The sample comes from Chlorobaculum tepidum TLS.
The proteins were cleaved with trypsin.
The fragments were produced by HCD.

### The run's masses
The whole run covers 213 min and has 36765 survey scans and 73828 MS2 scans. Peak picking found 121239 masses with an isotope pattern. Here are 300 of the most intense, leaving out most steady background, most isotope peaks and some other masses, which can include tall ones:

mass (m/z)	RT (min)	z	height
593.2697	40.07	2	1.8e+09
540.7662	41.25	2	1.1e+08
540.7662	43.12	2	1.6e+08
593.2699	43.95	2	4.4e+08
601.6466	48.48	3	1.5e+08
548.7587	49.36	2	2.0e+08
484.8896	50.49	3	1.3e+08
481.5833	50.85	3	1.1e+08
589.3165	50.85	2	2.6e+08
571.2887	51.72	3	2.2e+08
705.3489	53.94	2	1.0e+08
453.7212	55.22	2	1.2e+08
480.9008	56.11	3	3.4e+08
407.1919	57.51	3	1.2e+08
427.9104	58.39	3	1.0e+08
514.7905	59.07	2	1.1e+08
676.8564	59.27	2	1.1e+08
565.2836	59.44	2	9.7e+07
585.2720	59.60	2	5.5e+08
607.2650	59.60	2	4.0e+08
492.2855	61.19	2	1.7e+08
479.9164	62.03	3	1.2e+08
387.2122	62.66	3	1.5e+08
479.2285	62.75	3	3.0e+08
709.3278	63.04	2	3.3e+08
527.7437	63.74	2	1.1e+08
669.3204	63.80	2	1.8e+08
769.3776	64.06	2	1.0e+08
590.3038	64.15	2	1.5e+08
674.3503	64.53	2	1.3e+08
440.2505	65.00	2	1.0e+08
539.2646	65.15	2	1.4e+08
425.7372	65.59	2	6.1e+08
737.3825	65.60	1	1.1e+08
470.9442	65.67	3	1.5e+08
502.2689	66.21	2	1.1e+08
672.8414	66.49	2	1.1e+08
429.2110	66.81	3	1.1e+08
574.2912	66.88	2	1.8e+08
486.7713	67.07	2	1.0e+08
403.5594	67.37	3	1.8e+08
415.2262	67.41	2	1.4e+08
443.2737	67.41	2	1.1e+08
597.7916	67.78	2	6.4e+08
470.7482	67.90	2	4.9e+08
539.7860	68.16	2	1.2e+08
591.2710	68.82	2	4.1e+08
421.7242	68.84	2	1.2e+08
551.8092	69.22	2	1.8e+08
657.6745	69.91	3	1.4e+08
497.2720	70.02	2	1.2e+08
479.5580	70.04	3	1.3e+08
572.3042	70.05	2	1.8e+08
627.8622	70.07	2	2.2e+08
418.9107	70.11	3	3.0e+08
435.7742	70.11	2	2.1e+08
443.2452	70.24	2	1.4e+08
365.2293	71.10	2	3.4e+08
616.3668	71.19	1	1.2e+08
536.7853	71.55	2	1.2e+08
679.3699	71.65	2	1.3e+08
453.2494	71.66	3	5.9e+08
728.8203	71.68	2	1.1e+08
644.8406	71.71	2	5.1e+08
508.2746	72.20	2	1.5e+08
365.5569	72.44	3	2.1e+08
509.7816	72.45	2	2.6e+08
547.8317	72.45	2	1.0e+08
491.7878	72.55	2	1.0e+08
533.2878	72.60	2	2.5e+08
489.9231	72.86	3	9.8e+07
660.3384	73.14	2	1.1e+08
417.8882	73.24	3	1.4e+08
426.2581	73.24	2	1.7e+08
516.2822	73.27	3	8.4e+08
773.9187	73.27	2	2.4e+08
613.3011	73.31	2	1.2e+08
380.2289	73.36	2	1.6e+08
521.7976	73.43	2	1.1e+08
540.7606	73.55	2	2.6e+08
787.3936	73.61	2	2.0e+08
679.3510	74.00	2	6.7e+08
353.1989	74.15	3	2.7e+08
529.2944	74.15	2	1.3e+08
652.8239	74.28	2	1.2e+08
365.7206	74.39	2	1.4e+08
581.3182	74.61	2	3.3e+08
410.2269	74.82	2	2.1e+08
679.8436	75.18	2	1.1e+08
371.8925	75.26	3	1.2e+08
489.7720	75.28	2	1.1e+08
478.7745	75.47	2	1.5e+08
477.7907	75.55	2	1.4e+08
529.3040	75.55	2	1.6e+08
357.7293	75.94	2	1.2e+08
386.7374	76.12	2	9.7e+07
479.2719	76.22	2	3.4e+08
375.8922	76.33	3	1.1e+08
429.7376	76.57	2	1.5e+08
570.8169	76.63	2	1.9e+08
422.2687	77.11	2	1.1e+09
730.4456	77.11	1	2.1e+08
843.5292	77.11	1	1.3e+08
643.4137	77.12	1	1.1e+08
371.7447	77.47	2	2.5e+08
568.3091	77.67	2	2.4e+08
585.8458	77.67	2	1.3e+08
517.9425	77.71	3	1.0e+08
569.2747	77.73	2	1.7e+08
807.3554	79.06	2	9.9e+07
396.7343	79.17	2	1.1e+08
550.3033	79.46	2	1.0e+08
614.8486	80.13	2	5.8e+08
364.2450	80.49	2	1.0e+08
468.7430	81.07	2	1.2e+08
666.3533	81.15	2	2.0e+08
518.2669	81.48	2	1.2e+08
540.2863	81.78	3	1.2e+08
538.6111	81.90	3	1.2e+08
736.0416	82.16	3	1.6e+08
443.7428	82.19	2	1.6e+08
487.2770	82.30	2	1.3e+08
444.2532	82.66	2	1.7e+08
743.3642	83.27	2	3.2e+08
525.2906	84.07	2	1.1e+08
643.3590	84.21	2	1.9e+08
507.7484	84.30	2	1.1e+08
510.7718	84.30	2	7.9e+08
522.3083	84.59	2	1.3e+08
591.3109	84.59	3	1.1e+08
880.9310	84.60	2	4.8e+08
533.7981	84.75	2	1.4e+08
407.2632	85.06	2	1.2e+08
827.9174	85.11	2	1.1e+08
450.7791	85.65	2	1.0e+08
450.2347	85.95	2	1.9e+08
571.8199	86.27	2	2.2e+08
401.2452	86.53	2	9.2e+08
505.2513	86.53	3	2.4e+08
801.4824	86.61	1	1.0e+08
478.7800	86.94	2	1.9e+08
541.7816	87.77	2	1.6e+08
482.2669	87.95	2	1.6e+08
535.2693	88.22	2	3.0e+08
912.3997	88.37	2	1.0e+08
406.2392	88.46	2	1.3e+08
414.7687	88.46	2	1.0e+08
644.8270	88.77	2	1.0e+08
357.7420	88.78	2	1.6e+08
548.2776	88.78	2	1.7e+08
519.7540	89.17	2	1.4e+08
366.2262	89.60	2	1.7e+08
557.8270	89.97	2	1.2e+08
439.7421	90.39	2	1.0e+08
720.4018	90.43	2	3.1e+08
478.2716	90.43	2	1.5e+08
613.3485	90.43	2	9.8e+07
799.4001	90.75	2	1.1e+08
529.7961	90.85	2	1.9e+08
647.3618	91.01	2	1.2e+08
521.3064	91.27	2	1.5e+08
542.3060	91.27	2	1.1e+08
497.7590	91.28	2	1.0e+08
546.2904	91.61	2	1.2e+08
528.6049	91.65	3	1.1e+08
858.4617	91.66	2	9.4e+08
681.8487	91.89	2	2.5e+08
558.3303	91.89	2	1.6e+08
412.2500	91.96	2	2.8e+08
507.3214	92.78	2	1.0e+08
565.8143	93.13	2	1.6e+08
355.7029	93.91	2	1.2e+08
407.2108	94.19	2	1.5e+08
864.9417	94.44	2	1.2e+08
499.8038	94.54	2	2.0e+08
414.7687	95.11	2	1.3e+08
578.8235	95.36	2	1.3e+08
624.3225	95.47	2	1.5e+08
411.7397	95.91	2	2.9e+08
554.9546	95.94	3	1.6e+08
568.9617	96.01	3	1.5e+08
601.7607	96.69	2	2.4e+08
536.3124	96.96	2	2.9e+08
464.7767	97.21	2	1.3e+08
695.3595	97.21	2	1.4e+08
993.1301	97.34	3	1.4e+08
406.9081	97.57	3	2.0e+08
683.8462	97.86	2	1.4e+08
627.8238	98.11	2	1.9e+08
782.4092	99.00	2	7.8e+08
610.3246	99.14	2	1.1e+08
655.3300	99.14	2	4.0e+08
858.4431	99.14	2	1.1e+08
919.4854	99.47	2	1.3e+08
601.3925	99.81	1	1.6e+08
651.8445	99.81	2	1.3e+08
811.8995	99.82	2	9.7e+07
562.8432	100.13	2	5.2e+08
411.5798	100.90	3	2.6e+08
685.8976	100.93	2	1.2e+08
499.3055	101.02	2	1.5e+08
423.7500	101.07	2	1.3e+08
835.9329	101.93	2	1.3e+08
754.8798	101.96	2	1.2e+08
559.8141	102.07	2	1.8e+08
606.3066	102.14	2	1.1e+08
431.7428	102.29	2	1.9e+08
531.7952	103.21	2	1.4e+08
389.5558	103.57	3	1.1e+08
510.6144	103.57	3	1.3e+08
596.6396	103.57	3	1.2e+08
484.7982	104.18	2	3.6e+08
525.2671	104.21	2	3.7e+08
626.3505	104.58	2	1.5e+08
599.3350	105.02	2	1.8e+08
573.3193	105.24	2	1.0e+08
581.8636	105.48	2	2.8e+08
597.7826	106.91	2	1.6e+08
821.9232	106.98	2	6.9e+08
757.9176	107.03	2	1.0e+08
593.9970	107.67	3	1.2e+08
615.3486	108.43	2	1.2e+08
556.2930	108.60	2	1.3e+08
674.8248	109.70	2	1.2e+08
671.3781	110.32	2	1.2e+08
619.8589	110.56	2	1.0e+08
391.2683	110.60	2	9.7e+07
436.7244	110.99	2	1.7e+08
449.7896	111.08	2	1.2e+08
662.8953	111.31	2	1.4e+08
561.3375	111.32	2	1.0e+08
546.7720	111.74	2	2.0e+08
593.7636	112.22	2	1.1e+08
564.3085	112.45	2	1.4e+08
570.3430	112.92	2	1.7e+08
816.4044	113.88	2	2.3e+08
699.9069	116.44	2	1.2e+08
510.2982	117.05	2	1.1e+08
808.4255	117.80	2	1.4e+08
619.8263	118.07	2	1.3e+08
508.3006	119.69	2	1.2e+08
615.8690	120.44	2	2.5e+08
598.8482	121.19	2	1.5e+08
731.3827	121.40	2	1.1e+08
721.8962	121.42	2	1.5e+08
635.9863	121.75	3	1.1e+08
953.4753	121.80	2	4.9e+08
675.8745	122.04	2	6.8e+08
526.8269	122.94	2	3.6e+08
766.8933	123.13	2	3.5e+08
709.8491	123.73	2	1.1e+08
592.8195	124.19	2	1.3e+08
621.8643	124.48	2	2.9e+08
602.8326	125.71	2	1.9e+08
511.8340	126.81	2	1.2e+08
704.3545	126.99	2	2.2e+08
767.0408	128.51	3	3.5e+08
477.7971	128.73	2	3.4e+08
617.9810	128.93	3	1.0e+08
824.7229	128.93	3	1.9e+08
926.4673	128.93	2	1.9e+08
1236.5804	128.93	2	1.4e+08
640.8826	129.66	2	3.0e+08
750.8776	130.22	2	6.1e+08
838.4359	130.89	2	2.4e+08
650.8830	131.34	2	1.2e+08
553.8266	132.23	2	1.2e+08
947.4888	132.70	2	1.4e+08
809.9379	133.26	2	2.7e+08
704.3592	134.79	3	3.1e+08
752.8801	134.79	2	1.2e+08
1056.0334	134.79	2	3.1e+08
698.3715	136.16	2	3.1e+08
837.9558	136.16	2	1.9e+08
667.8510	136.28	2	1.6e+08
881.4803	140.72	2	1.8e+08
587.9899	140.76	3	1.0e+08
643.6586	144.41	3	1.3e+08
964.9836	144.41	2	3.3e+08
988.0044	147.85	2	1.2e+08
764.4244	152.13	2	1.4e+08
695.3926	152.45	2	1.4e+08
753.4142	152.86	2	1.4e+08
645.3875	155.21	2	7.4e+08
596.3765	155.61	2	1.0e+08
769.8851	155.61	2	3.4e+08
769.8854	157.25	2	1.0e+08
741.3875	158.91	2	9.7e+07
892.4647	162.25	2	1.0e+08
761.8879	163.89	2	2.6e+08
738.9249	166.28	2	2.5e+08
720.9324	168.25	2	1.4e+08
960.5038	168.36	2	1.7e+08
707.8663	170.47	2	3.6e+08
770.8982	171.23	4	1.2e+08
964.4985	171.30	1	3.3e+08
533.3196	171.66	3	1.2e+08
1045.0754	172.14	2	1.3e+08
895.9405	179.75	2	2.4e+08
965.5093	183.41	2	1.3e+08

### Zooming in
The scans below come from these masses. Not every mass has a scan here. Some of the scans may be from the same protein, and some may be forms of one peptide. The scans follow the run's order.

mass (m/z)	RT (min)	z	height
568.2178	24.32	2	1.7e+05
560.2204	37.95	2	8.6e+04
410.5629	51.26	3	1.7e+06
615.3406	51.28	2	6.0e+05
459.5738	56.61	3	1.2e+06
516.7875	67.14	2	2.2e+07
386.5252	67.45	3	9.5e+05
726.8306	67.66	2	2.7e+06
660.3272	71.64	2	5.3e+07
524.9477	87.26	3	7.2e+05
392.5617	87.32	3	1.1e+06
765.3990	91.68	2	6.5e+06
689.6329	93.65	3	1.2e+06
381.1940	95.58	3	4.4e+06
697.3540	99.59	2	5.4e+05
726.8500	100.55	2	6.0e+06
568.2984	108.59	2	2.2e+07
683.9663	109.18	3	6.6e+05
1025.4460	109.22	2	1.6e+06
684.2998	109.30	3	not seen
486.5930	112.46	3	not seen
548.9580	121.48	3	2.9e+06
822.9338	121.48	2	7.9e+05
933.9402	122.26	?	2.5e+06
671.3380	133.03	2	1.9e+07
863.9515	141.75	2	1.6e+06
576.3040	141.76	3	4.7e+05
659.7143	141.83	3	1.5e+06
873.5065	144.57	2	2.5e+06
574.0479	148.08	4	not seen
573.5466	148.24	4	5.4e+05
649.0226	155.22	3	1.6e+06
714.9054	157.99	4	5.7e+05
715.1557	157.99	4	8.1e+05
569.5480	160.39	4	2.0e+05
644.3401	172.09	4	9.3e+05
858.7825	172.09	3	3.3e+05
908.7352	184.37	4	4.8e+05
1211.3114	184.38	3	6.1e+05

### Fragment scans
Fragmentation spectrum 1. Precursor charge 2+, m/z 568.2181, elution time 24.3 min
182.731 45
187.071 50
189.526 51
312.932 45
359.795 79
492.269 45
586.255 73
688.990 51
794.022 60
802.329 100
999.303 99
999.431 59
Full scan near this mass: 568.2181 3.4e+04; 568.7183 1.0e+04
Fragment annotation: 586.26: y4, 802.33: y6, 187.07: b2
Possible identities:
1) ADM[Oxidation]SEYM[Oxidation]EK | fairly high
Source protein: ATP-dependent Clp protease, ATP-binding subunit ClpC (clpC, Q8KFX9)

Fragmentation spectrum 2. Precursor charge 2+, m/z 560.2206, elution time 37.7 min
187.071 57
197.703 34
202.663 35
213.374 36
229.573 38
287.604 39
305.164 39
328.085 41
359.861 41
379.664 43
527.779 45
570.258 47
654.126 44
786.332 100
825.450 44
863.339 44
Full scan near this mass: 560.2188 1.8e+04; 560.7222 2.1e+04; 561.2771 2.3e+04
Relative to scan 1, this peptide measures about 16.00 Da lighter. The peaks in common include that scan's b2. Moved by the same mass: that scan's y4 to 570.26, y6 to 786.33.
Fragment annotation: 570.26: y4, 786.33: y6, 187.07: b2
Possible identities:
1) ADM[Oxidation]SEYMEK | fairly high
Source protein: ATP-dependent Clp protease, ATP-binding subunit ClpC (clpC, Q8KFX9)

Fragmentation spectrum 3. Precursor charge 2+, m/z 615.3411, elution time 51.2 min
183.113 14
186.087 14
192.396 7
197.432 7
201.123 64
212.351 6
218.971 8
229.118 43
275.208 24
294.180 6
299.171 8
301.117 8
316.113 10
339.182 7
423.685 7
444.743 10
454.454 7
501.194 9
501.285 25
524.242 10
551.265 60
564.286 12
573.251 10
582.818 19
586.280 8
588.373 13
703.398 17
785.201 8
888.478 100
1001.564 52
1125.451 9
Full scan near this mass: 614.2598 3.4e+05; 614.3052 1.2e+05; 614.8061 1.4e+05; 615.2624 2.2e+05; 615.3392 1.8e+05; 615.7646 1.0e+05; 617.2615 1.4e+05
Fragment annotation: 275.21: y2, 588.37: y5, 703.40: y6, 888.48: y8, 444.74: y8++, 1001.56: y9, 501.29: y9++, 229.12: b2, 201.12: a2, 186.09: int GQ, 299.17: int IGQ, 316.11: int DEA
Possible identities:
1) EVIGQDEAIKK | high
Source protein: ATP-dependent Clp protease, ATP-binding subunit ClpC (clpC, Q8KFX9)

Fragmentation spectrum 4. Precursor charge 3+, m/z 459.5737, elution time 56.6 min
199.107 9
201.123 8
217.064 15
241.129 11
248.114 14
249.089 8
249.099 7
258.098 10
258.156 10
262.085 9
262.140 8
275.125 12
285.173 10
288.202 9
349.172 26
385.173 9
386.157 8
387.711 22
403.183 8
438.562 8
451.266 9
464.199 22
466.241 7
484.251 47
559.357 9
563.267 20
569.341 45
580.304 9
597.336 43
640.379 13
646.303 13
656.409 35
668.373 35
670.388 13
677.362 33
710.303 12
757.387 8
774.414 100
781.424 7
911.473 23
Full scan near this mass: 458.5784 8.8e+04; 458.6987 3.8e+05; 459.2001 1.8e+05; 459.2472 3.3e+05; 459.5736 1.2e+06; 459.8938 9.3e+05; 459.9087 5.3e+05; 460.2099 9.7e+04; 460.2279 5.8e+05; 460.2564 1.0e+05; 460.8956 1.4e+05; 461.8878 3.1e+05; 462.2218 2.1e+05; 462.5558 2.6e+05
Fragment annotation: 451.27: y3, 580.30: y4, 677.36: y5, 774.41: y6, 387.71: y6++, 911.47: y7, 201.12: b2, 466.24: b4, 757.39: y6-NH3, 403.18: int QHH
Possible identities:
1) TVQHHPPEIYR | high
Source protein: Nitroreductase family protein (CT1150, Q8KDA4)
Probably mixed in: TRPELAM[Oxidation]VDSDK/3 at m/z 459.89, with 258.16: b2, 262.14: y2, 349.17: y3, 464.20: y4, 484.25: b4, 563.27: y5, 597.34: b5, 668.37: b6, 710.30: y6

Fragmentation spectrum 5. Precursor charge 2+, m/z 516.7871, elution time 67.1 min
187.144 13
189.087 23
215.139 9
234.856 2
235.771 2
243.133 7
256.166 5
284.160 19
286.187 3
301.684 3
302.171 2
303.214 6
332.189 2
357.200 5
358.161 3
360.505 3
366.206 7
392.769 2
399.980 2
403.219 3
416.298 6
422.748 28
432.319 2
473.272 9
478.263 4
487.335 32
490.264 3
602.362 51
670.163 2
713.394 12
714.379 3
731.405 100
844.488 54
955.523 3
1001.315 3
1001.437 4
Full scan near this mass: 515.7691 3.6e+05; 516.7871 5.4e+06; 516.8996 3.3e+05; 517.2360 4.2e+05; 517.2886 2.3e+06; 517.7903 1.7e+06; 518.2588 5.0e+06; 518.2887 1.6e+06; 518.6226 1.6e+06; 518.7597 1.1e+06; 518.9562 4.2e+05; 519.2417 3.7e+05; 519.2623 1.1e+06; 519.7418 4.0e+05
Fragment annotation: 303.21: y2, 416.30: y3, 487.34: y4, 602.36: y5, 301.68: y5++, 731.41: y6, 366.21: y6++, 844.49: y7, 422.75: y7++, 473.27: y8++, 189.09: b2, 302.17: b3, 286.19: y2-NH3, 713.39: y6-H2O, 714.38: y6-NH3, 357.20: y6-H2O++, 284.16: b3-H2O, 187.14: int TI-CO, 215.14: int TI, 243.13: int IE, 358.16: int IED
Possible identities:
1) STIEDALKR | high
Source protein: ATP-dependent Clp protease, ATP-binding subunit ClpC (clpC, Q8KFX9)

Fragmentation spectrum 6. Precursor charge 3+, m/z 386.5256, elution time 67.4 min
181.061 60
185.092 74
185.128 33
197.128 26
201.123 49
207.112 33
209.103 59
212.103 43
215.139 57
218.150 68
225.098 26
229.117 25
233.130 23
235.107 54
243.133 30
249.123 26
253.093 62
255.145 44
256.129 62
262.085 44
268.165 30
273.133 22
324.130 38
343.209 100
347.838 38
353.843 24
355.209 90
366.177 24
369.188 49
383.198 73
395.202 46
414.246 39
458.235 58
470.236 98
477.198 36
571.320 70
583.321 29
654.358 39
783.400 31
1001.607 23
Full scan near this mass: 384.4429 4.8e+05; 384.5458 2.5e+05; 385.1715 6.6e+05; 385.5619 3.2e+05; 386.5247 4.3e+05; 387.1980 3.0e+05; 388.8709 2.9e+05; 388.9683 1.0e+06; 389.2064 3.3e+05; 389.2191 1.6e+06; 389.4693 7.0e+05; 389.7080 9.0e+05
Fragment annotation: 218.15: y2, 355.21: y3, 470.24: y4, 583.32: y5, 654.36: y6, 783.40: y7, 262.09: b2, 201.12: y2-NH3, 383.20: y7-H2O++, 324.13: int DHA, 366.18: int LDH
Possible identities:
1) NM[Oxidation]LEALDHAK | high
Source protein: ATP-dependent Clp protease, ATP-binding subunit ClpC (clpC, Q8KFX9)

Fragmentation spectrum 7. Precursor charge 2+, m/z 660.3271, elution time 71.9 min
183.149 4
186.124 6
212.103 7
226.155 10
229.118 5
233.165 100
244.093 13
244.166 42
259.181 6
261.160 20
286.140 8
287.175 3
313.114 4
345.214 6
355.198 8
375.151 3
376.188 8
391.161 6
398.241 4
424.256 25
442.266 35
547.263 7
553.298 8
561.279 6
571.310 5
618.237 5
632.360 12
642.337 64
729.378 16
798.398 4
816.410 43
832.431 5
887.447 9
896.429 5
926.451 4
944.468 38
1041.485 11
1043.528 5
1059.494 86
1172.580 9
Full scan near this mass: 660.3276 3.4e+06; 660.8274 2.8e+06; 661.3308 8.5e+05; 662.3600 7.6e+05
Fragment annotation: 244.17: y2, 345.21: y3, 442.27: y4, 571.31: y5, 729.38: y7, 816.41: y8, 887.45: y9, 944.47: y10, 1059.49: y11, 1172.58: y12, 261.16: b2, 376.19: b3, 226.16: y2-H2O, 424.26: y4-H2O, 553.30: y5-H2O, 798.40: y8-H2O, 926.45: y10-H2O, 1041.49: y11-H2O, 233.17: a2, 229.12: int LD, 244.09: int DGA, 286.14: int LDG, 375.15: int SSAE
Possible identities:
1) FLDGASSAEPTPK | high
Source protein: ATP-dependent Clp protease, ATP-binding subunit ClpC (clpC, Q8KFX9)

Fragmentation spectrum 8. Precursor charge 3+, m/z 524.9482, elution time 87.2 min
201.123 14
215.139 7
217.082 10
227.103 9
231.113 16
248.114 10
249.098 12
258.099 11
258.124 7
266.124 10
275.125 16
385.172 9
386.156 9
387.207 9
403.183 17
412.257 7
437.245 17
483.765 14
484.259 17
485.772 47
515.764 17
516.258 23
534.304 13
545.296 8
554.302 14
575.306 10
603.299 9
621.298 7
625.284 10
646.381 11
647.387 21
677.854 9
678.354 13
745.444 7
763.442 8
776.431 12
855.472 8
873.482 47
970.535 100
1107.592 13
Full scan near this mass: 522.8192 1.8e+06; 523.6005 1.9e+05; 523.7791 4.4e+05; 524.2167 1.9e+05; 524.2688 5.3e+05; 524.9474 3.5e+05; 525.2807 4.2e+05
Relative to scan 4, this peptide measures about 196.12 Da heavier. Recurring here: that scan's b2. Moved by the same mass, divided by the ion's charge: scan 4's y3 to 647.39 (y5 here), y4 to 776.43 (y6 here), y5 to 873.48 (y7 here), y6 to 970.54 (y8 here), y6++ to 485.77 (y8++ here).
Fragment annotation: 215.14: y2, 534.30: y4, 647.39: y5, 776.43: y6, 873.48: y7, 437.25: y7++, 970.54: y8, 485.77: y8++, 1107.59: y9, 554.30: y9++, 201.12: b2, 603.30: b5, 855.47: y7-H2O, 545.30: y9-H2O++, 677.85: y11-H2O++, 575.31: a5, 227.10: int PE, 266.12: int QH, 275.13: int HH, 403.18: int QHH, 678.35: y11-H2O++ isotope
Possible identities:
1) TVQHHPPEIYRVP | high
Source protein: Nitroreductase family protein (CT1150, Q8KDA4)

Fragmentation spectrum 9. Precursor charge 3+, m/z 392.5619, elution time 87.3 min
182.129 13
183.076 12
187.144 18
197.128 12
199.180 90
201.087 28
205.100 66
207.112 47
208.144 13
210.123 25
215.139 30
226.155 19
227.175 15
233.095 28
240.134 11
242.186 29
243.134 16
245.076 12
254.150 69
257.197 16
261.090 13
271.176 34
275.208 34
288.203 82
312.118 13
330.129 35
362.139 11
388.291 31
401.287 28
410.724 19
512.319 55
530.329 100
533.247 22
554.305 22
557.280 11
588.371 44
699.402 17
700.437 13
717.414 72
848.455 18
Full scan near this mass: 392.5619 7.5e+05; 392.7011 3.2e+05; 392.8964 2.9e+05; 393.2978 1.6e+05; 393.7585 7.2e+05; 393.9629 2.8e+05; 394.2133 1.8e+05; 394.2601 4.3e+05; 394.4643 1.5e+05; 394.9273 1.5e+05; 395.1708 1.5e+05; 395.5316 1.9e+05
Fragment annotation: 275.21: y2, 388.29: y3, 588.37: y5, 717.41: y6, 848.46: y7, 227.18: b2, 257.20: y2-H2O, 699.40: y6-H2O, 199.18: a2, 312.12: int EAE-H2O, 330.13: int EAE, 362.14: int TME
Possible identities:
1) LLTMEAELKK | high
Source protein: ATP-dependent Clp protease, ATP-binding subunit ClpC (clpC, Q8KFX9)

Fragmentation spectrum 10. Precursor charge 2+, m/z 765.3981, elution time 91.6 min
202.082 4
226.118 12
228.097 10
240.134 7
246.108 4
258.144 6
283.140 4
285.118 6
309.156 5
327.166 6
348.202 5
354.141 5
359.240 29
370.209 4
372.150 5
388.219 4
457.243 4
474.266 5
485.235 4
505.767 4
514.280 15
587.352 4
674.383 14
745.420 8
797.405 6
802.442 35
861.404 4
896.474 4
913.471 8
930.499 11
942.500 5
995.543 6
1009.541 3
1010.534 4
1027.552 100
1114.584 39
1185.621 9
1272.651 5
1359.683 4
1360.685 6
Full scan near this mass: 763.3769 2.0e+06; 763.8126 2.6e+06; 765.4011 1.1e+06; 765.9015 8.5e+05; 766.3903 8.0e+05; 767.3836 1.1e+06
Fragment annotation: 359.24: y3, 474.27: y4, 587.35: y5, 674.38: y6, 745.42: y7, 802.44: y8, 930.50: y9, 1027.55: y10, 514.28: y10++, 1114.58: y11, 1185.62: y12, 1272.65: y13, 1359.68: y14, 258.14: b3, 457.24: y4-NH3, 913.47: y9-NH3, 1009.54: y10-H2O, 1010.53: y10-NH3, 505.77: y10-NH3++, 240.13: b3-H2O, 327.17: b4-H2O, 485.24: b6-H2O, 226.12: int PQ, 228.10: int SSA-H2O, 246.11: int SSA, 283.14: int PQG, 1360.69: y14 isotope
Possible identities:
1) GLSSASPQGASLDAIR | high
Source protein: Peptidase, M24 family protein (CT2145, Q8KAL1)

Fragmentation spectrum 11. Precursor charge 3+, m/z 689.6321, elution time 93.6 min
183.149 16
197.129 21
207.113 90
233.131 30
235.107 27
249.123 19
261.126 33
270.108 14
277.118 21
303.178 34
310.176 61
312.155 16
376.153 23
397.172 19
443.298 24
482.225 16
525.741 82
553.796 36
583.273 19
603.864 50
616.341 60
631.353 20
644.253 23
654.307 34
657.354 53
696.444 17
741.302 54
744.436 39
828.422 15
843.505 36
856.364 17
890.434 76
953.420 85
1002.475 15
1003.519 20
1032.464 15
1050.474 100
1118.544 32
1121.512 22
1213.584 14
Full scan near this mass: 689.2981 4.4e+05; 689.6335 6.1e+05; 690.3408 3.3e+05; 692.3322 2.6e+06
Fragment annotation: 310.18: y2, 482.23: y4, 583.27: y5, 654.31: y6, 856.36: y8, 953.42: y9, 1050.47: y10, 525.74: y10++, 1121.51: y11, 235.11: b2, 1032.46: y10-H2O, 207.11: a2, 397.17: int PPSD
Possible identities:
1) SFSTGGGM[Oxidation]GFAPPSDATGDYK as its M+1 isotope | high
Source protein: ATP-dependent Clp protease, ATP-binding subunit ClpC (clpC, Q8KFX9)

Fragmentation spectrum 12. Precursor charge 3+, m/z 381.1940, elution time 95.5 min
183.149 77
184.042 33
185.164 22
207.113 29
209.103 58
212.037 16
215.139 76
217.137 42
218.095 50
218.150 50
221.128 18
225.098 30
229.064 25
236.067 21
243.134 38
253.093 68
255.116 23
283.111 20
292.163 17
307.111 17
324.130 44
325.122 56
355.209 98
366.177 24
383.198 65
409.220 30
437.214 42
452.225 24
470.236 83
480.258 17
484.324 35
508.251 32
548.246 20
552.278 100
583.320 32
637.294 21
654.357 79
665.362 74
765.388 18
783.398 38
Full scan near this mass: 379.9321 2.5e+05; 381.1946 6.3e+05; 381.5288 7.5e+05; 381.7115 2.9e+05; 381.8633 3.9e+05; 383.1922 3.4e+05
Compared with scan 6, this peptide measures about 15.99 Da lighter. Recurring here: scan 6's y2, y3, y4, y5, y6 and y7.
Fragment annotation: 218.15: y2, 355.21: y3, 470.24: y4, 583.32: y5, 292.16: y5++, 654.36: y6, 783.40: y7, 452.23: y4-H2O, 765.39: y7-H2O, 383.20: y7-H2O++, 229.06: b2-NH3, 218.10: a2, 324.13: int DHA, 366.18: int LDH, 437.21: int ALDH
Possible identities:
1) NMLEALDHAK | high
Source protein: ATP-dependent Clp protease, ATP-binding subunit ClpC (clpC, Q8KFX9)

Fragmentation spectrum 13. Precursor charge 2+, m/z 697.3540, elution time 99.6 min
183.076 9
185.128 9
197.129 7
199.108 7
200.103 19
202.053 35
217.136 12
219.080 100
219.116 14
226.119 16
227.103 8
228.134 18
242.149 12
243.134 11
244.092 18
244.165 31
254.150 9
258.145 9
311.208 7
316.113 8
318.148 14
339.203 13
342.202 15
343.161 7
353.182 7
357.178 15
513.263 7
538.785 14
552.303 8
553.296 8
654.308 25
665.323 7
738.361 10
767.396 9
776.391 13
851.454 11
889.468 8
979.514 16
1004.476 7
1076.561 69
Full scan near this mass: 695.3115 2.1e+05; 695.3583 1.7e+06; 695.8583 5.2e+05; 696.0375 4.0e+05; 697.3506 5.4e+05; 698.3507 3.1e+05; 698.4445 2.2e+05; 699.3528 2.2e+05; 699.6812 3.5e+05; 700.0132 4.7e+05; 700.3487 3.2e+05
Fragment annotation: 552.30: y4, 738.36: y6, 851.45: y7, 979.51: y9, 1076.56: y10, 538.79: y10++, 219.08: b2, 318.15: b3, 254.15: b3-CH4SO, 226.12: int PGA, 242.15: int GAI, 316.11: int GEE, 339.20: int PGAI
Possible identities:
1) AM[Oxidation]VPGAIGEEIYK | high
Source protein: Peptidase, M24 family protein (CT2145, Q8KAL1)

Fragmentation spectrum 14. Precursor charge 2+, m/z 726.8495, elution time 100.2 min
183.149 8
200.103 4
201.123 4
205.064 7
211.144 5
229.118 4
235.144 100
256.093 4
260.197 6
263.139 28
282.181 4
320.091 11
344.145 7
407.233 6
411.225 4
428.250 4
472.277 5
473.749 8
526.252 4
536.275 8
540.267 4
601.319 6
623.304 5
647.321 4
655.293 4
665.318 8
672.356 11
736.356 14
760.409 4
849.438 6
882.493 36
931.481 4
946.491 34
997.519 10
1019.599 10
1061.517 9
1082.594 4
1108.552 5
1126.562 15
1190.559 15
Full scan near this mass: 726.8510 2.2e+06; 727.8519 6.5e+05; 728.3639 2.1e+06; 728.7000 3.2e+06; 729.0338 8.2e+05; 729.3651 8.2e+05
Fragment annotation: 260.20: y2, 407.23: y3, 536.28: y4, 665.32: y5, 736.36: y6, 849.44: y7, 946.49: y8, 473.75: y8++, 1061.52: y9, 1190.56: y10, 263.14: b2, 472.28: y4-CH4SO, 601.32: y5-CH4SO, 672.36: y6-CH4SO, 882.49: y8-CH4SO, 997.52: y9-CH4SO, 1126.56: y10-CH4SO, 235.14: a2, 183.15: int PL-CO, 201.12: int VE-CO, 211.14: int PL, 229.12: int VE, 282.18: int PLA, 344.15: int VED, 411.23: int PLAE, 540.27: int PLAEE
Possible identities:
1) YVEDPLAEEM[Oxidation]LK | high
Source protein: ATP-dependent Clp protease, ATP-binding subunit ClpC (clpC, Q8KFX9)

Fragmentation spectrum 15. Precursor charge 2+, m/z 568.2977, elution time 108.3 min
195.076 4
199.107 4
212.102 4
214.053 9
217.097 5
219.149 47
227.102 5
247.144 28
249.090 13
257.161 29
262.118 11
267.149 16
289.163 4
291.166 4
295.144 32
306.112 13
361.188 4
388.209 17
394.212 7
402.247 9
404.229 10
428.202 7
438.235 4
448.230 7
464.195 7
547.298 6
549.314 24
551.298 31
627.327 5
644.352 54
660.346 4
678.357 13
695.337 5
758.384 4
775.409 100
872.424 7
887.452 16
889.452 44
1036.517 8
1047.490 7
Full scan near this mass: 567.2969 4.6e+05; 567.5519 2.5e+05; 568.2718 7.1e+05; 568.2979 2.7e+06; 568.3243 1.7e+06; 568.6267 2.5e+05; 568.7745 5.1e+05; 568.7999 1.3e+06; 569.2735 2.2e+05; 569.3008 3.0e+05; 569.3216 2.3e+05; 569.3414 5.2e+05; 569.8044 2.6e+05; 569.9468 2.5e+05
Fragment annotation: 289.16: y2, 402.25: y3, 549.31: y4, 678.36: y5, 775.41: y6, 388.21: y6++, 889.45: y7, 1036.52: y8, 247.14: b2, 361.19: b3, 660.35: y5-H2O, 758.38: y6-NH3, 872.42: y7-NH3, 219.15: a2, 199.11: int PE-CO, 212.10: int NP, 227.10: int PE, 262.12: int FN
Possible identities:
1) VFNPEFLNR | high
Source protein: ATP-dependent Clp protease, ATP-binding subunit ClpC (clpC, Q8KFX9)

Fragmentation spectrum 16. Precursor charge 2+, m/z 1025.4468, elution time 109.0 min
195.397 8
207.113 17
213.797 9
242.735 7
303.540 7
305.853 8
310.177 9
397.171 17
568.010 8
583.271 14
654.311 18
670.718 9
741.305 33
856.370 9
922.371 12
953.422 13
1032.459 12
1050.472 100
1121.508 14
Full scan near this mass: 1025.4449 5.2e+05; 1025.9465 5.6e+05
Fragment annotation: 310.18: y2, 583.27: y5, 654.31: y6, 856.37: y8, 953.42: y9, 1050.47: y10, 1121.51: y11, 1032.46: y10-H2O, 207.11: a2, 397.17: int PPSD
Possible identities:
1) SFSTGGGMGFAPPSDATGDYK | fairly high
Source protein: ATP-dependent Clp protease, ATP-binding subunit ClpC (clpC, Q8KFX9)

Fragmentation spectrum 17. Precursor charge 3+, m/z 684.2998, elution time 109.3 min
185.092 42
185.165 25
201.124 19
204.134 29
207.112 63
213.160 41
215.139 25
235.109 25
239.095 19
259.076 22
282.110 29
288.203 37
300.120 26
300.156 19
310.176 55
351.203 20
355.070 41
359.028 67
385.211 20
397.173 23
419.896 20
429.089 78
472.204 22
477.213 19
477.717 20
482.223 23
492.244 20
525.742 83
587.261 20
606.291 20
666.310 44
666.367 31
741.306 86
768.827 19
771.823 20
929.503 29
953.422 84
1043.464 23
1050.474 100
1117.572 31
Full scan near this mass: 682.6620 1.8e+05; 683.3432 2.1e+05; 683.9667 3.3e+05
Fragment annotation: 310.18: y2, 482.22: y4, 953.42: y9, 477.21: y9++, 1050.47: y10, 525.74: y10++, 235.11: b2, 207.11: a2, 282.11: int PSD-H2O, 300.12: int PSD, 397.17: int PPSD, 472.20: int PSDAT, 477.72: y9++ isotope
Possible identities:
1) SFSTGGGMGFAPPSDATGDYK as its M+1 isotope | fairly high
Source protein: ATP-dependent Clp protease, ATP-binding subunit ClpC (clpC, Q8KFX9)

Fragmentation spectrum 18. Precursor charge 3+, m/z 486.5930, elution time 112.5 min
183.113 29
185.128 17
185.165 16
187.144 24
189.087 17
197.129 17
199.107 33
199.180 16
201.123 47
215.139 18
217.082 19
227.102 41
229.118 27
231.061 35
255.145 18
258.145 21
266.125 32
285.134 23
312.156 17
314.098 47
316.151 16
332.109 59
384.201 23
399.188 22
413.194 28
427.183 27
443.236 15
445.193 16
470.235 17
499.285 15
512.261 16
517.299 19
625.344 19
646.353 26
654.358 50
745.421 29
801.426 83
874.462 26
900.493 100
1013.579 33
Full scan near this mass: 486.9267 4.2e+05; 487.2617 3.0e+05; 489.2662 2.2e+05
Fragment annotation: 517.30: y4, 654.36: y5, 801.43: y6, 900.49: y7, 1013.58: y8, 229.12: b2, 445.19: b4, 258.15: y2-H2O, 499.29: y4-H2O, 427.18: b4-H2O, 201.12: a2, 316.15: a3, 314.10: int DDT-H2O, 332.11: int DDT, 384.20: int VFH, 413.19: int FHQ, 512.26: int VFHQ
Possible identities:
1) IDDTIVFHQLEK | high
Source protein: ATP-dependent Clp protease, ATP-binding subunit ClpC (clpC, Q8KFX9)

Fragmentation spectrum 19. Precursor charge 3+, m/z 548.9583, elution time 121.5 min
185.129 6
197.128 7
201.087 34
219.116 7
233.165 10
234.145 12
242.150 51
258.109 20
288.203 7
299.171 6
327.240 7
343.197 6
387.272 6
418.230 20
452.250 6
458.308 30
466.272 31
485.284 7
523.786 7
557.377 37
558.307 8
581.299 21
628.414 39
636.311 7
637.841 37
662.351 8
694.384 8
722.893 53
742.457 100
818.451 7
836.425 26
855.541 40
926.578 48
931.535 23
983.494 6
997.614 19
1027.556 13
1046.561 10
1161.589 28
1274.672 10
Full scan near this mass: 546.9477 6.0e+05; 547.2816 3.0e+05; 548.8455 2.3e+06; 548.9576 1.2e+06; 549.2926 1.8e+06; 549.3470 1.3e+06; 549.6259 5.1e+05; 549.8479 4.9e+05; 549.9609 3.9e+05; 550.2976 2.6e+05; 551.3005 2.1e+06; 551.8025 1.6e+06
Fragment annotation: 234.15: y2, 418.23: y4, 662.35: y6, 818.45: y7, 931.54: y8, 466.27: y8++, 1046.56: y9, 523.79: y9++, 1161.59: y10, 581.30: y10++, 1274.67: y11, 637.84: y11++, 694.38: y12++, 722.89: y13++, 201.09: b2, 258.11: b3
Possible identities:
1) AEGLIDDIRPFPSSK | high
Source protein: Peptidase, M24 family protein (CT2145, Q8KAL1)
Probably mixed in: VAALNAVAVLR/2 at m/z 548.85, with 242.15: b3, 288.20: y2, 387.27: y3, 458.31: y4, 557.38: y5, 628.41: y6, 742.46: y7, 855.54: y8, 926.58: y9, 997.61: y10

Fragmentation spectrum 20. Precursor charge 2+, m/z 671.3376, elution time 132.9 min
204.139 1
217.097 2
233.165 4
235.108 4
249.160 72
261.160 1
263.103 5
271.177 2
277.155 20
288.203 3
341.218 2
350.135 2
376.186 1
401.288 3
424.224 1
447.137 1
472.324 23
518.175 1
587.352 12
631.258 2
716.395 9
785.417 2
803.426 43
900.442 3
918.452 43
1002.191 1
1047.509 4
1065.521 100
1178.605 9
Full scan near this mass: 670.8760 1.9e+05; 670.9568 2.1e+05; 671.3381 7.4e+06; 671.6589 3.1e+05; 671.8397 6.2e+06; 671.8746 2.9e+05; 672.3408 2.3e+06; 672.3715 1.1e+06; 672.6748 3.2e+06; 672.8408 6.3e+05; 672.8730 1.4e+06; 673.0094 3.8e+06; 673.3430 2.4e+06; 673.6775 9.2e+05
Fragment annotation: 288.20: y2, 401.29: y3, 472.32: y4, 587.35: y5, 716.40: y6, 803.43: y7, 918.45: y8, 1065.52: y9, 1178.61: y10, 277.16: b2, 424.22: b3, 271.18: y2-NH3, 785.42: y7-H2O, 900.44: y8-H2O, 1047.51: y9-H2O, 249.16: a2, 233.17: int LF-CO, 235.11: int FD-CO, 261.16: int LF, 263.10: int FD, 350.14: int FDS, 376.19: int LFD, 447.14: int DSED
Possible identities:
1) YLFDSEDALIR | high
Source protein: ATP-dependent Clp protease, ATP-binding subunit ClpC (clpC, Q8KFX9)

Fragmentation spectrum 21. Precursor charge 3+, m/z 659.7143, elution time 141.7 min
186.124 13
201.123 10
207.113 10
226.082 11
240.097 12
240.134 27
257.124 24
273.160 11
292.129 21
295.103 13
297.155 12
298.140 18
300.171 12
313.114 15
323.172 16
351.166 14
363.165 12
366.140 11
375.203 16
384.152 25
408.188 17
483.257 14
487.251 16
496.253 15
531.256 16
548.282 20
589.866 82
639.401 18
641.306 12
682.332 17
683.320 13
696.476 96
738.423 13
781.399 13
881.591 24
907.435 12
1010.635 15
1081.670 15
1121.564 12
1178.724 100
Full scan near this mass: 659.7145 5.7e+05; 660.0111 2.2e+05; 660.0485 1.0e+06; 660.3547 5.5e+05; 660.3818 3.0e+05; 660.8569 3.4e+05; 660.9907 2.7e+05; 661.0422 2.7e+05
Fragment annotation: 696.48: y6, 881.59: y8, 1010.64: y9, 1081.67: y10, 1178.72: y11, 589.87: y11++, 639.40: y12++, 226.08: b2-NH3, 313.11: b3-NH3, 384.15: b4-NH3, 496.25: b5-H2O, 682.33: b6-H2O, 683.32: b6-NH3, 781.40: b7-H2O, 186.12: int GK, 298.14: int PAE, 300.17: int LW, 483.26: int PAEGK
Possible identities:
1) QNSALWVPAEGKPVLLVR | fairly high
Source protein: Peptidase, M24 family protein (CT2145, Q8KAL1)

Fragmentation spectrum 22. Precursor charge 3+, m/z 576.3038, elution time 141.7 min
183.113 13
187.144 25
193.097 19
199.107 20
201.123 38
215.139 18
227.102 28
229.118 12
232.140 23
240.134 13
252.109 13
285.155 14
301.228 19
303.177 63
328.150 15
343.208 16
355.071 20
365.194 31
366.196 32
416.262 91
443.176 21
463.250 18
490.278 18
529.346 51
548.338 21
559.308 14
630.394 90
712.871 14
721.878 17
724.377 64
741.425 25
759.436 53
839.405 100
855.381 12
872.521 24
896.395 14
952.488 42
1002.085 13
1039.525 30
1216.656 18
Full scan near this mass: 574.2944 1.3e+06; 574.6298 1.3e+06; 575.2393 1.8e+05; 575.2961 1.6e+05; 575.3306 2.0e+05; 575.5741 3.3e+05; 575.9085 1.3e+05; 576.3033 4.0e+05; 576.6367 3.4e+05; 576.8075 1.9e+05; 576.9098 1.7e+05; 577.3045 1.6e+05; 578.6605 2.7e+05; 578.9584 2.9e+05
Fragment annotation: 232.14: y2, 303.18: y3, 416.26: y4, 529.35: y5, 630.39: y6, 759.44: y7, 872.52: y8, 1216.66: y11, 721.88: y13++, 285.16: b3, 855.38: b8, 741.43: y7-H2O, 712.87: y13-H2O++, 187.14: int TL-CO, 199.11: int PE-CO, 215.14: int TL, 227.10: int PE, 328.15: int PET, 443.18: int PETD
Possible identities:
1) GNLPETDQLETLIAGR | high
Source protein: Nitroreductase family protein (CT1150, Q8KDA4)
Probably mixed in: LSIDFSFPAR/2 at m/z 576.81, with 201.12: b2, 343.21: y3, 490.28: y4, 724.38: y6, 839.41: y7, 952.49: y8, 1039.53: y9

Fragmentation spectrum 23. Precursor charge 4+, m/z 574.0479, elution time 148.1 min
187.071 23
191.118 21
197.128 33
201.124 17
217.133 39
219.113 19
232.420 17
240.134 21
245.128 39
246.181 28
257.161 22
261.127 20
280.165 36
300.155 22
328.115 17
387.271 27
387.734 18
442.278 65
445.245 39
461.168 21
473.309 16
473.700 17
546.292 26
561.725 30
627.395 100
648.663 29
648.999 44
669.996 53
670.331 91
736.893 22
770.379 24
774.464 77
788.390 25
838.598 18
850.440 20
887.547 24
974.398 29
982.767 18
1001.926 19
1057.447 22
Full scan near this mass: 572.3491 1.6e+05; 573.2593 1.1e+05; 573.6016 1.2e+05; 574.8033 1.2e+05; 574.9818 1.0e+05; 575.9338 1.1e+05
Fragment annotation: 442.28: y4, 627.40: y6, 774.46: y7, 387.73: y7++, 887.55: y8, 736.89: y13++, 670.00: y18+++, 257.16: y2-NH3, 328.12: int PDD, 670.33: y18+++ isotope
Possible identities:
1) LGIPDDHAFGYAM[Oxidation]LFGKPAVR as its M+2 isotope | fairly high
Source protein: Nitroreductase family protein (CT1150, Q8KDA4)

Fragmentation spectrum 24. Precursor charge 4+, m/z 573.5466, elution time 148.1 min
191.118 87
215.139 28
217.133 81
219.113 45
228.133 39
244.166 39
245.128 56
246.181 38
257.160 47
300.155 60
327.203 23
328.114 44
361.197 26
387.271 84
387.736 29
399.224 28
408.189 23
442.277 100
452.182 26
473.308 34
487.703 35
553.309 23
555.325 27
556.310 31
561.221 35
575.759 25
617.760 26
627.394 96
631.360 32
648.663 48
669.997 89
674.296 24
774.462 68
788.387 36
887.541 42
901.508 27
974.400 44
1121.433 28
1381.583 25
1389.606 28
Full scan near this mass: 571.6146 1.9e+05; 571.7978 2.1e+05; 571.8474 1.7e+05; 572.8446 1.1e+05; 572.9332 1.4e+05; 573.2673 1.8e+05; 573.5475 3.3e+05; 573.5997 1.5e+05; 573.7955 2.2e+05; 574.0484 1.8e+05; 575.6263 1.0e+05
Fragment annotation: 442.28: y4, 627.39: y6, 774.46: y7, 387.74: y7++, 887.54: y8, 553.31: y10++, 670.00: y18+++, 257.16: y2-NH3, 328.11: int PDD
Possible identities:
1) LGIPDDHAFGYAM[Oxidation]LFGKPAVR | fairly high
Source protein: Nitroreductase family protein (CT1150, Q8KDA4)

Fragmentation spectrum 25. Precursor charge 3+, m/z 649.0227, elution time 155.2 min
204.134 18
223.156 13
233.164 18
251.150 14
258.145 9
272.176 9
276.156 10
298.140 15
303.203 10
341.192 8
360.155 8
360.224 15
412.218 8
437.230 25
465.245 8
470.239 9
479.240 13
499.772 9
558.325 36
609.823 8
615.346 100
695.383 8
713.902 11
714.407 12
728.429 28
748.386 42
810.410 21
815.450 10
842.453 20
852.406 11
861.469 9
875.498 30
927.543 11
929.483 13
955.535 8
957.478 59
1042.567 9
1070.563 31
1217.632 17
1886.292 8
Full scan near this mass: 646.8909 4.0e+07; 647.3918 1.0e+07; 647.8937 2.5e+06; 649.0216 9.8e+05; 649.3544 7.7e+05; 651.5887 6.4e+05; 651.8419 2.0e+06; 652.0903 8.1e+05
Fragment annotation: 204.13: y2, 303.20: y3, 360.22: y4, 558.33: y6, 615.35: y7, 728.43: y8, 875.50: y9, 810.41: b8, 957.48: b9, 479.24: b9++, 1070.56: b10, 1217.63: b11, 470.24: b9-H2O++, 929.48: a9, 1042.57: a10, 258.15: int IGS, 341.19: int PSR, 412.22: int PTGVG
Possible identities:
1) DPSRPIGSFIFLGPTGVGK | high
Source protein: ATP-dependent Clp protease, ATP-binding subunit ClpC (clpC, Q8KFX9)

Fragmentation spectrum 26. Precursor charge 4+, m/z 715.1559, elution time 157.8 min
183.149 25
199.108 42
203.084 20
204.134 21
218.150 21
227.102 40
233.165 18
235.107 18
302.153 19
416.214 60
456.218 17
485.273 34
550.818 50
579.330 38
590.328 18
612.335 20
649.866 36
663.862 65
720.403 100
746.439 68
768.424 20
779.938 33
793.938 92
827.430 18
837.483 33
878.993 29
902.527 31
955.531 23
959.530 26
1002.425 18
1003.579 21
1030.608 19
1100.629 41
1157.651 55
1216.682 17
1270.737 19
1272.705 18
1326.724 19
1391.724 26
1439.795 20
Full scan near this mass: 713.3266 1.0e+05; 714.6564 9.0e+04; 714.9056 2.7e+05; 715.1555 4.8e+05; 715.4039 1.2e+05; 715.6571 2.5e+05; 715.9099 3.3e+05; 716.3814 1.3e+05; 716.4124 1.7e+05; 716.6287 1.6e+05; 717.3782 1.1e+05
Fragment annotation: 218.15: y2, 746.44: y7, 902.53: y9, 1003.58: y10, 1100.63: y11, 550.82: y11++, 1157.65: y12, 579.33: y12++, 1270.74: y13, 485.27: b5, 590.33: b12++, 1326.72: b13, 663.86: b13++, 1439.80: b14, 720.40: b14++, 793.94: b15++, 878.99: b17++, 959.53: y19-NH3++, 199.11: int PT, 235.11: int SF, 416.21: int GKTE, 456.22: int DPSR
Possible identities:
1) AGLKDPSRPIGSFIFLGPTGVGKTELAK as its M+1 isotope | fairly high
Source protein: ATP-dependent Clp protease, ATP-binding subunit ClpC (clpC, Q8KFX9)

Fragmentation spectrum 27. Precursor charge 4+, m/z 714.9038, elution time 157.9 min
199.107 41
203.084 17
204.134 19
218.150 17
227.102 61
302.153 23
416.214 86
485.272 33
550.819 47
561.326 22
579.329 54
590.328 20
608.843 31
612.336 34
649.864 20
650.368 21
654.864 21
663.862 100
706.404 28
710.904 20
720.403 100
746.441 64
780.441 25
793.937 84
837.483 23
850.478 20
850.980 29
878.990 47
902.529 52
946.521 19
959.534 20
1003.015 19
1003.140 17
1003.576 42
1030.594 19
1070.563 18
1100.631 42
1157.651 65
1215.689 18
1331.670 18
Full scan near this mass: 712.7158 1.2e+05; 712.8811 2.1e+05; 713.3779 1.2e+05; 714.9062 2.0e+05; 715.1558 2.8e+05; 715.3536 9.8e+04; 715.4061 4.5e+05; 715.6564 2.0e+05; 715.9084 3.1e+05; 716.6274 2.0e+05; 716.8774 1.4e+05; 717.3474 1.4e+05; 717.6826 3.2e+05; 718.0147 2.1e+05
Fragment annotation: 218.15: y2, 561.33: y5, 746.44: y7, 902.53: y9, 1003.58: y10, 1100.63: y11, 550.82: y11++, 1157.65: y12, 579.33: y12++, 485.27: b5, 590.33: b12++, 663.86: b13++, 720.40: b14++, 793.94: b15++, 850.48: b16++, 878.99: b17++, 959.53: y19-NH3++, 199.11: int PT, 416.21: int GKTE, 850.98: b16++ isotope
Possible identities:
1) AGLKDPSRPIGSFIFLGPTGVGKTELAK | fairly high
Source protein: ATP-dependent Clp protease, ATP-binding subunit ClpC (clpC, Q8KFX9)

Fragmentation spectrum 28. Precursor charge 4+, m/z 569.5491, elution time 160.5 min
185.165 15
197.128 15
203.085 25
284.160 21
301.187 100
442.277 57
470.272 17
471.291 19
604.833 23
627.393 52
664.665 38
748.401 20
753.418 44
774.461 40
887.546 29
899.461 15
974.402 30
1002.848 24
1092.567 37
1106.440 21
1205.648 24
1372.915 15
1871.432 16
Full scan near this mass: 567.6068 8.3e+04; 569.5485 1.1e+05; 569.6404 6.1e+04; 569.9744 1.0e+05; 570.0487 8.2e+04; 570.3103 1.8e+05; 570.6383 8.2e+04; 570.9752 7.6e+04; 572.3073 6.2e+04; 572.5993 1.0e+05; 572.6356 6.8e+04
Compared with scan 24, this peptide measures about 15.99 Da lighter. Recurring here: scan 24's y4, y6, y7 and y8. Moved by the same mass, divided by the ion's charge: scan 24's y18+++ to 664.67.
Fragment annotation: 442.28: y4, 627.39: y6, 774.46: y7, 887.55: y8, 664.67: y18+++
Possible identities:
1) LGIPDDHAFGYAMLFGKPAVR | fairly high
Source protein: Nitroreductase family protein (CT1150, Q8KDA4)

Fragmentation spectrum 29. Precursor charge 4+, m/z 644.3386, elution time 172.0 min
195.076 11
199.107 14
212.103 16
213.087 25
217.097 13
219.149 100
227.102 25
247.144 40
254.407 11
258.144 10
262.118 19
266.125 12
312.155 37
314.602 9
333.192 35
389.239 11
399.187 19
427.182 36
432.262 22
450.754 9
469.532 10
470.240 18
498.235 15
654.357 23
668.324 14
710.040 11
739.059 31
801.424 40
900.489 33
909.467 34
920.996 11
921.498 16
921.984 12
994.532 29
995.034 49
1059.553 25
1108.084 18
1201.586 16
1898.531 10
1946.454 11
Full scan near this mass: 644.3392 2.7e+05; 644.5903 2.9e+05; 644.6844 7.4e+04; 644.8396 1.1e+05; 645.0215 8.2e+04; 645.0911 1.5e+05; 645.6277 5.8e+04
Relative to scan 18, this peptide measures about 1116.57 Da heavier. Recurring here: scan 18's y5, y6 and y7.
Fragment annotation: 389.24: y3, 654.36: y5, 801.42: y6, 900.49: y7, 450.75: y7++, 921.00: y15++, 994.53: y16++, 247.14: b2, 258.14: y2-H2O, 219.15: a2, 333.19: a3, 921.50: y15++ isotope, 995.03: y16++ isotope
Possible identities:
1) VFNPEFLNRIDDTIVFHQLEK | fairly high
Source protein: ATP-dependent Clp protease, ATP-binding subunit ClpC (clpC, Q8KFX9)

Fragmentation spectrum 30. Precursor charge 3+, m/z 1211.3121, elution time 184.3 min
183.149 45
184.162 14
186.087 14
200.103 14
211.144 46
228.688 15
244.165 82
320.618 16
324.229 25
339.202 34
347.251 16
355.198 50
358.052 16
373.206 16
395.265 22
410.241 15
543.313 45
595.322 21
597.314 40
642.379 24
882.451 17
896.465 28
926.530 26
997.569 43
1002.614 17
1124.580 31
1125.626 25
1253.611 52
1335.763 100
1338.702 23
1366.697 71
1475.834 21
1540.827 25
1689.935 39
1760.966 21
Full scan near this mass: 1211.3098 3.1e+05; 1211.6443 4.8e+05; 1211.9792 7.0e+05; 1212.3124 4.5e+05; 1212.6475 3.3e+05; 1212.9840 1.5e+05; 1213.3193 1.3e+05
Fragment annotation: 244.17: y2, 373.21: y3, 543.31: y5, 642.38: y6, 926.53: y9, 997.57: y10, 1125.63: y11, 1335.76: y13, 597.31: b6, 896.47: b9, 1124.58: b11, 1253.61: b12, 1366.70: b13, 1689.94: b16, 1760.97: b17, 355.20: y3-H2O, 1338.70: a13, 183.15: int LP-CO, 186.09: int QG, 200.10: int AQ, 211.14: int LP, 324.23: int LPL, 339.20: int PLQ, 395.27: int PLLA, 410.24: int PLQA, 595.32: int PLQAGQ
Possible identities:
1) FVGHGVGLELDELPLLAQGFGM[Oxidation]PLQAGQVVAVEPK | fairly high
Source protein: Peptidase, M24 family protein (CT2145, Q8KAL1)

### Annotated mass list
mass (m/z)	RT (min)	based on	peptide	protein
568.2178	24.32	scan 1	ADM[Oxidation]SEYM[Oxidation]EK	clpC
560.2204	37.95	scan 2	ADM[Oxidation]SEYMEK	clpC
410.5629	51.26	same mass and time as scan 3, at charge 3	EVIGQDEAIKK	clpC
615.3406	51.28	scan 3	EVIGQDEAIKK	clpC
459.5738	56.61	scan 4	TVQHHPPEIYR	Nitroreductase family protein (Q8KDA4)
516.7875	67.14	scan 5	STIEDALKR	clpC
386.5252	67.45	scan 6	NM[Oxidation]LEALDHAK	clpC
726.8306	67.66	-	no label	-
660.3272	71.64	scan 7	FLDGASSAEPTPK	clpC
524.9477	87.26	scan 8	TVQHHPPEIYRVP	Nitroreductase family protein (Q8KDA4)
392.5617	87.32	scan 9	LLTMEAELKK	clpC
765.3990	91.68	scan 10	GLSSASPQGASLDAIR	Peptidase, M24 family protein (Q8KAL1)
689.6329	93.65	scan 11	SFSTGGGM[Oxidation]GFAPPSDATGDYK as its M+1 isotope	clpC
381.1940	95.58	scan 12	NMLEALDHAK	clpC
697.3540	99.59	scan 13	AM[Oxidation]VPGAIGEEIYK	Peptidase, M24 family protein (Q8KAL1)
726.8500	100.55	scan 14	YVEDPLAEEM[Oxidation]LK	clpC
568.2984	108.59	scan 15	VFNPEFLNR	clpC
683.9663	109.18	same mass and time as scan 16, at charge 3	SFSTGGGMGFAPPSDATGDYK	clpC
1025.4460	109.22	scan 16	SFSTGGGMGFAPPSDATGDYK	clpC
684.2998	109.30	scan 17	SFSTGGGMGFAPPSDATGDYK as its M+1 isotope	clpC
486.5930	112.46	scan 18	IDDTIVFHQLEK	clpC
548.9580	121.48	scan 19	AEGLIDDIRPFPSSK	Peptidase, M24 family protein (Q8KAL1)
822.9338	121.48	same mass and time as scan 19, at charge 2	AEGLIDDIRPFPSSK	Peptidase, M24 family protein (Q8KAL1)
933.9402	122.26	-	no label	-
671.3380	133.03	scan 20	YLFDSEDALIR	clpC
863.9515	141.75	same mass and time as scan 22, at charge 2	GNLPETDQLETLIAGR	Nitroreductase family protein (Q8KDA4)
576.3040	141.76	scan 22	GNLPETDQLETLIAGR	Nitroreductase family protein (Q8KDA4)
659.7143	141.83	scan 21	QNSALWVPAEGKPVLLVR	Peptidase, M24 family protein (Q8KAL1)
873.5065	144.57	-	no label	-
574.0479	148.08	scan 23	LGIPDDHAFGYAM[Oxidation]LFGKPAVR as its M+2 isotope	Nitroreductase family protein (Q8KDA4)
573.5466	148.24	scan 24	LGIPDDHAFGYAM[Oxidation]LFGKPAVR	Nitroreductase family protein (Q8KDA4)
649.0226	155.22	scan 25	DPSRPIGSFIFLGPTGVGK	clpC
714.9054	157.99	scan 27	AGLKDPSRPIGSFIFLGPTGVGKTELAK	clpC
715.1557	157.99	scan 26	AGLKDPSRPIGSFIFLGPTGVGKTELAK as its M+1 isotope	clpC
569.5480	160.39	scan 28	LGIPDDHAFGYAMLFGKPAVR	Nitroreductase family protein (Q8KDA4)
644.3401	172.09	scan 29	VFNPEFLNRIDDTIVFHQLEK	clpC
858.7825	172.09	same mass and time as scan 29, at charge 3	VFNPEFLNRIDDTIVFHQLEK	clpC
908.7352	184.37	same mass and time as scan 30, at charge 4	FVGHGVGLELDELPLLAQGFGM[Oxidation]PLQAGQVVAVEPK	Peptidase, M24 family protein (Q8KAL1)
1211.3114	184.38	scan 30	FVGHGVGLELDELPLLAQGFGM[Oxidation]PLQAGQVVAVEPK	Peptidase, M24 family protein (Q8KAL1)

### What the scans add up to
- Scans 1, 2, 3, 5, 6, 7, 9, 11, 12, 14, 15, 16, 17, 18, 20, 25, 26, 27 and 29: 14 peptides of ATP-dependent Clp protease, ATP-binding subunit ClpC (clpC, Q8KFX9). These scans cover residues 470-479, 521-541, 551-578, 583-602, 689-709, 713-742, 798-809 and 831-843 of its 854 residues.
- Scans 4, 8, 22, 23, 24 and 28: 4 peptides of Nitroreductase family protein (CT1150, Q8KDA4). These scans cover residues 74-89, 239-259 and 263-275 of its 275 residues.
- Scans 10, 13, 19, 21 and 30: 5 peptides of Peptidase, M24 family protein (CT2145, Q8KAL1). These scans cover residues 41-58, 66-80, 216-231, 281-293 and 318-352 of its 387 residues.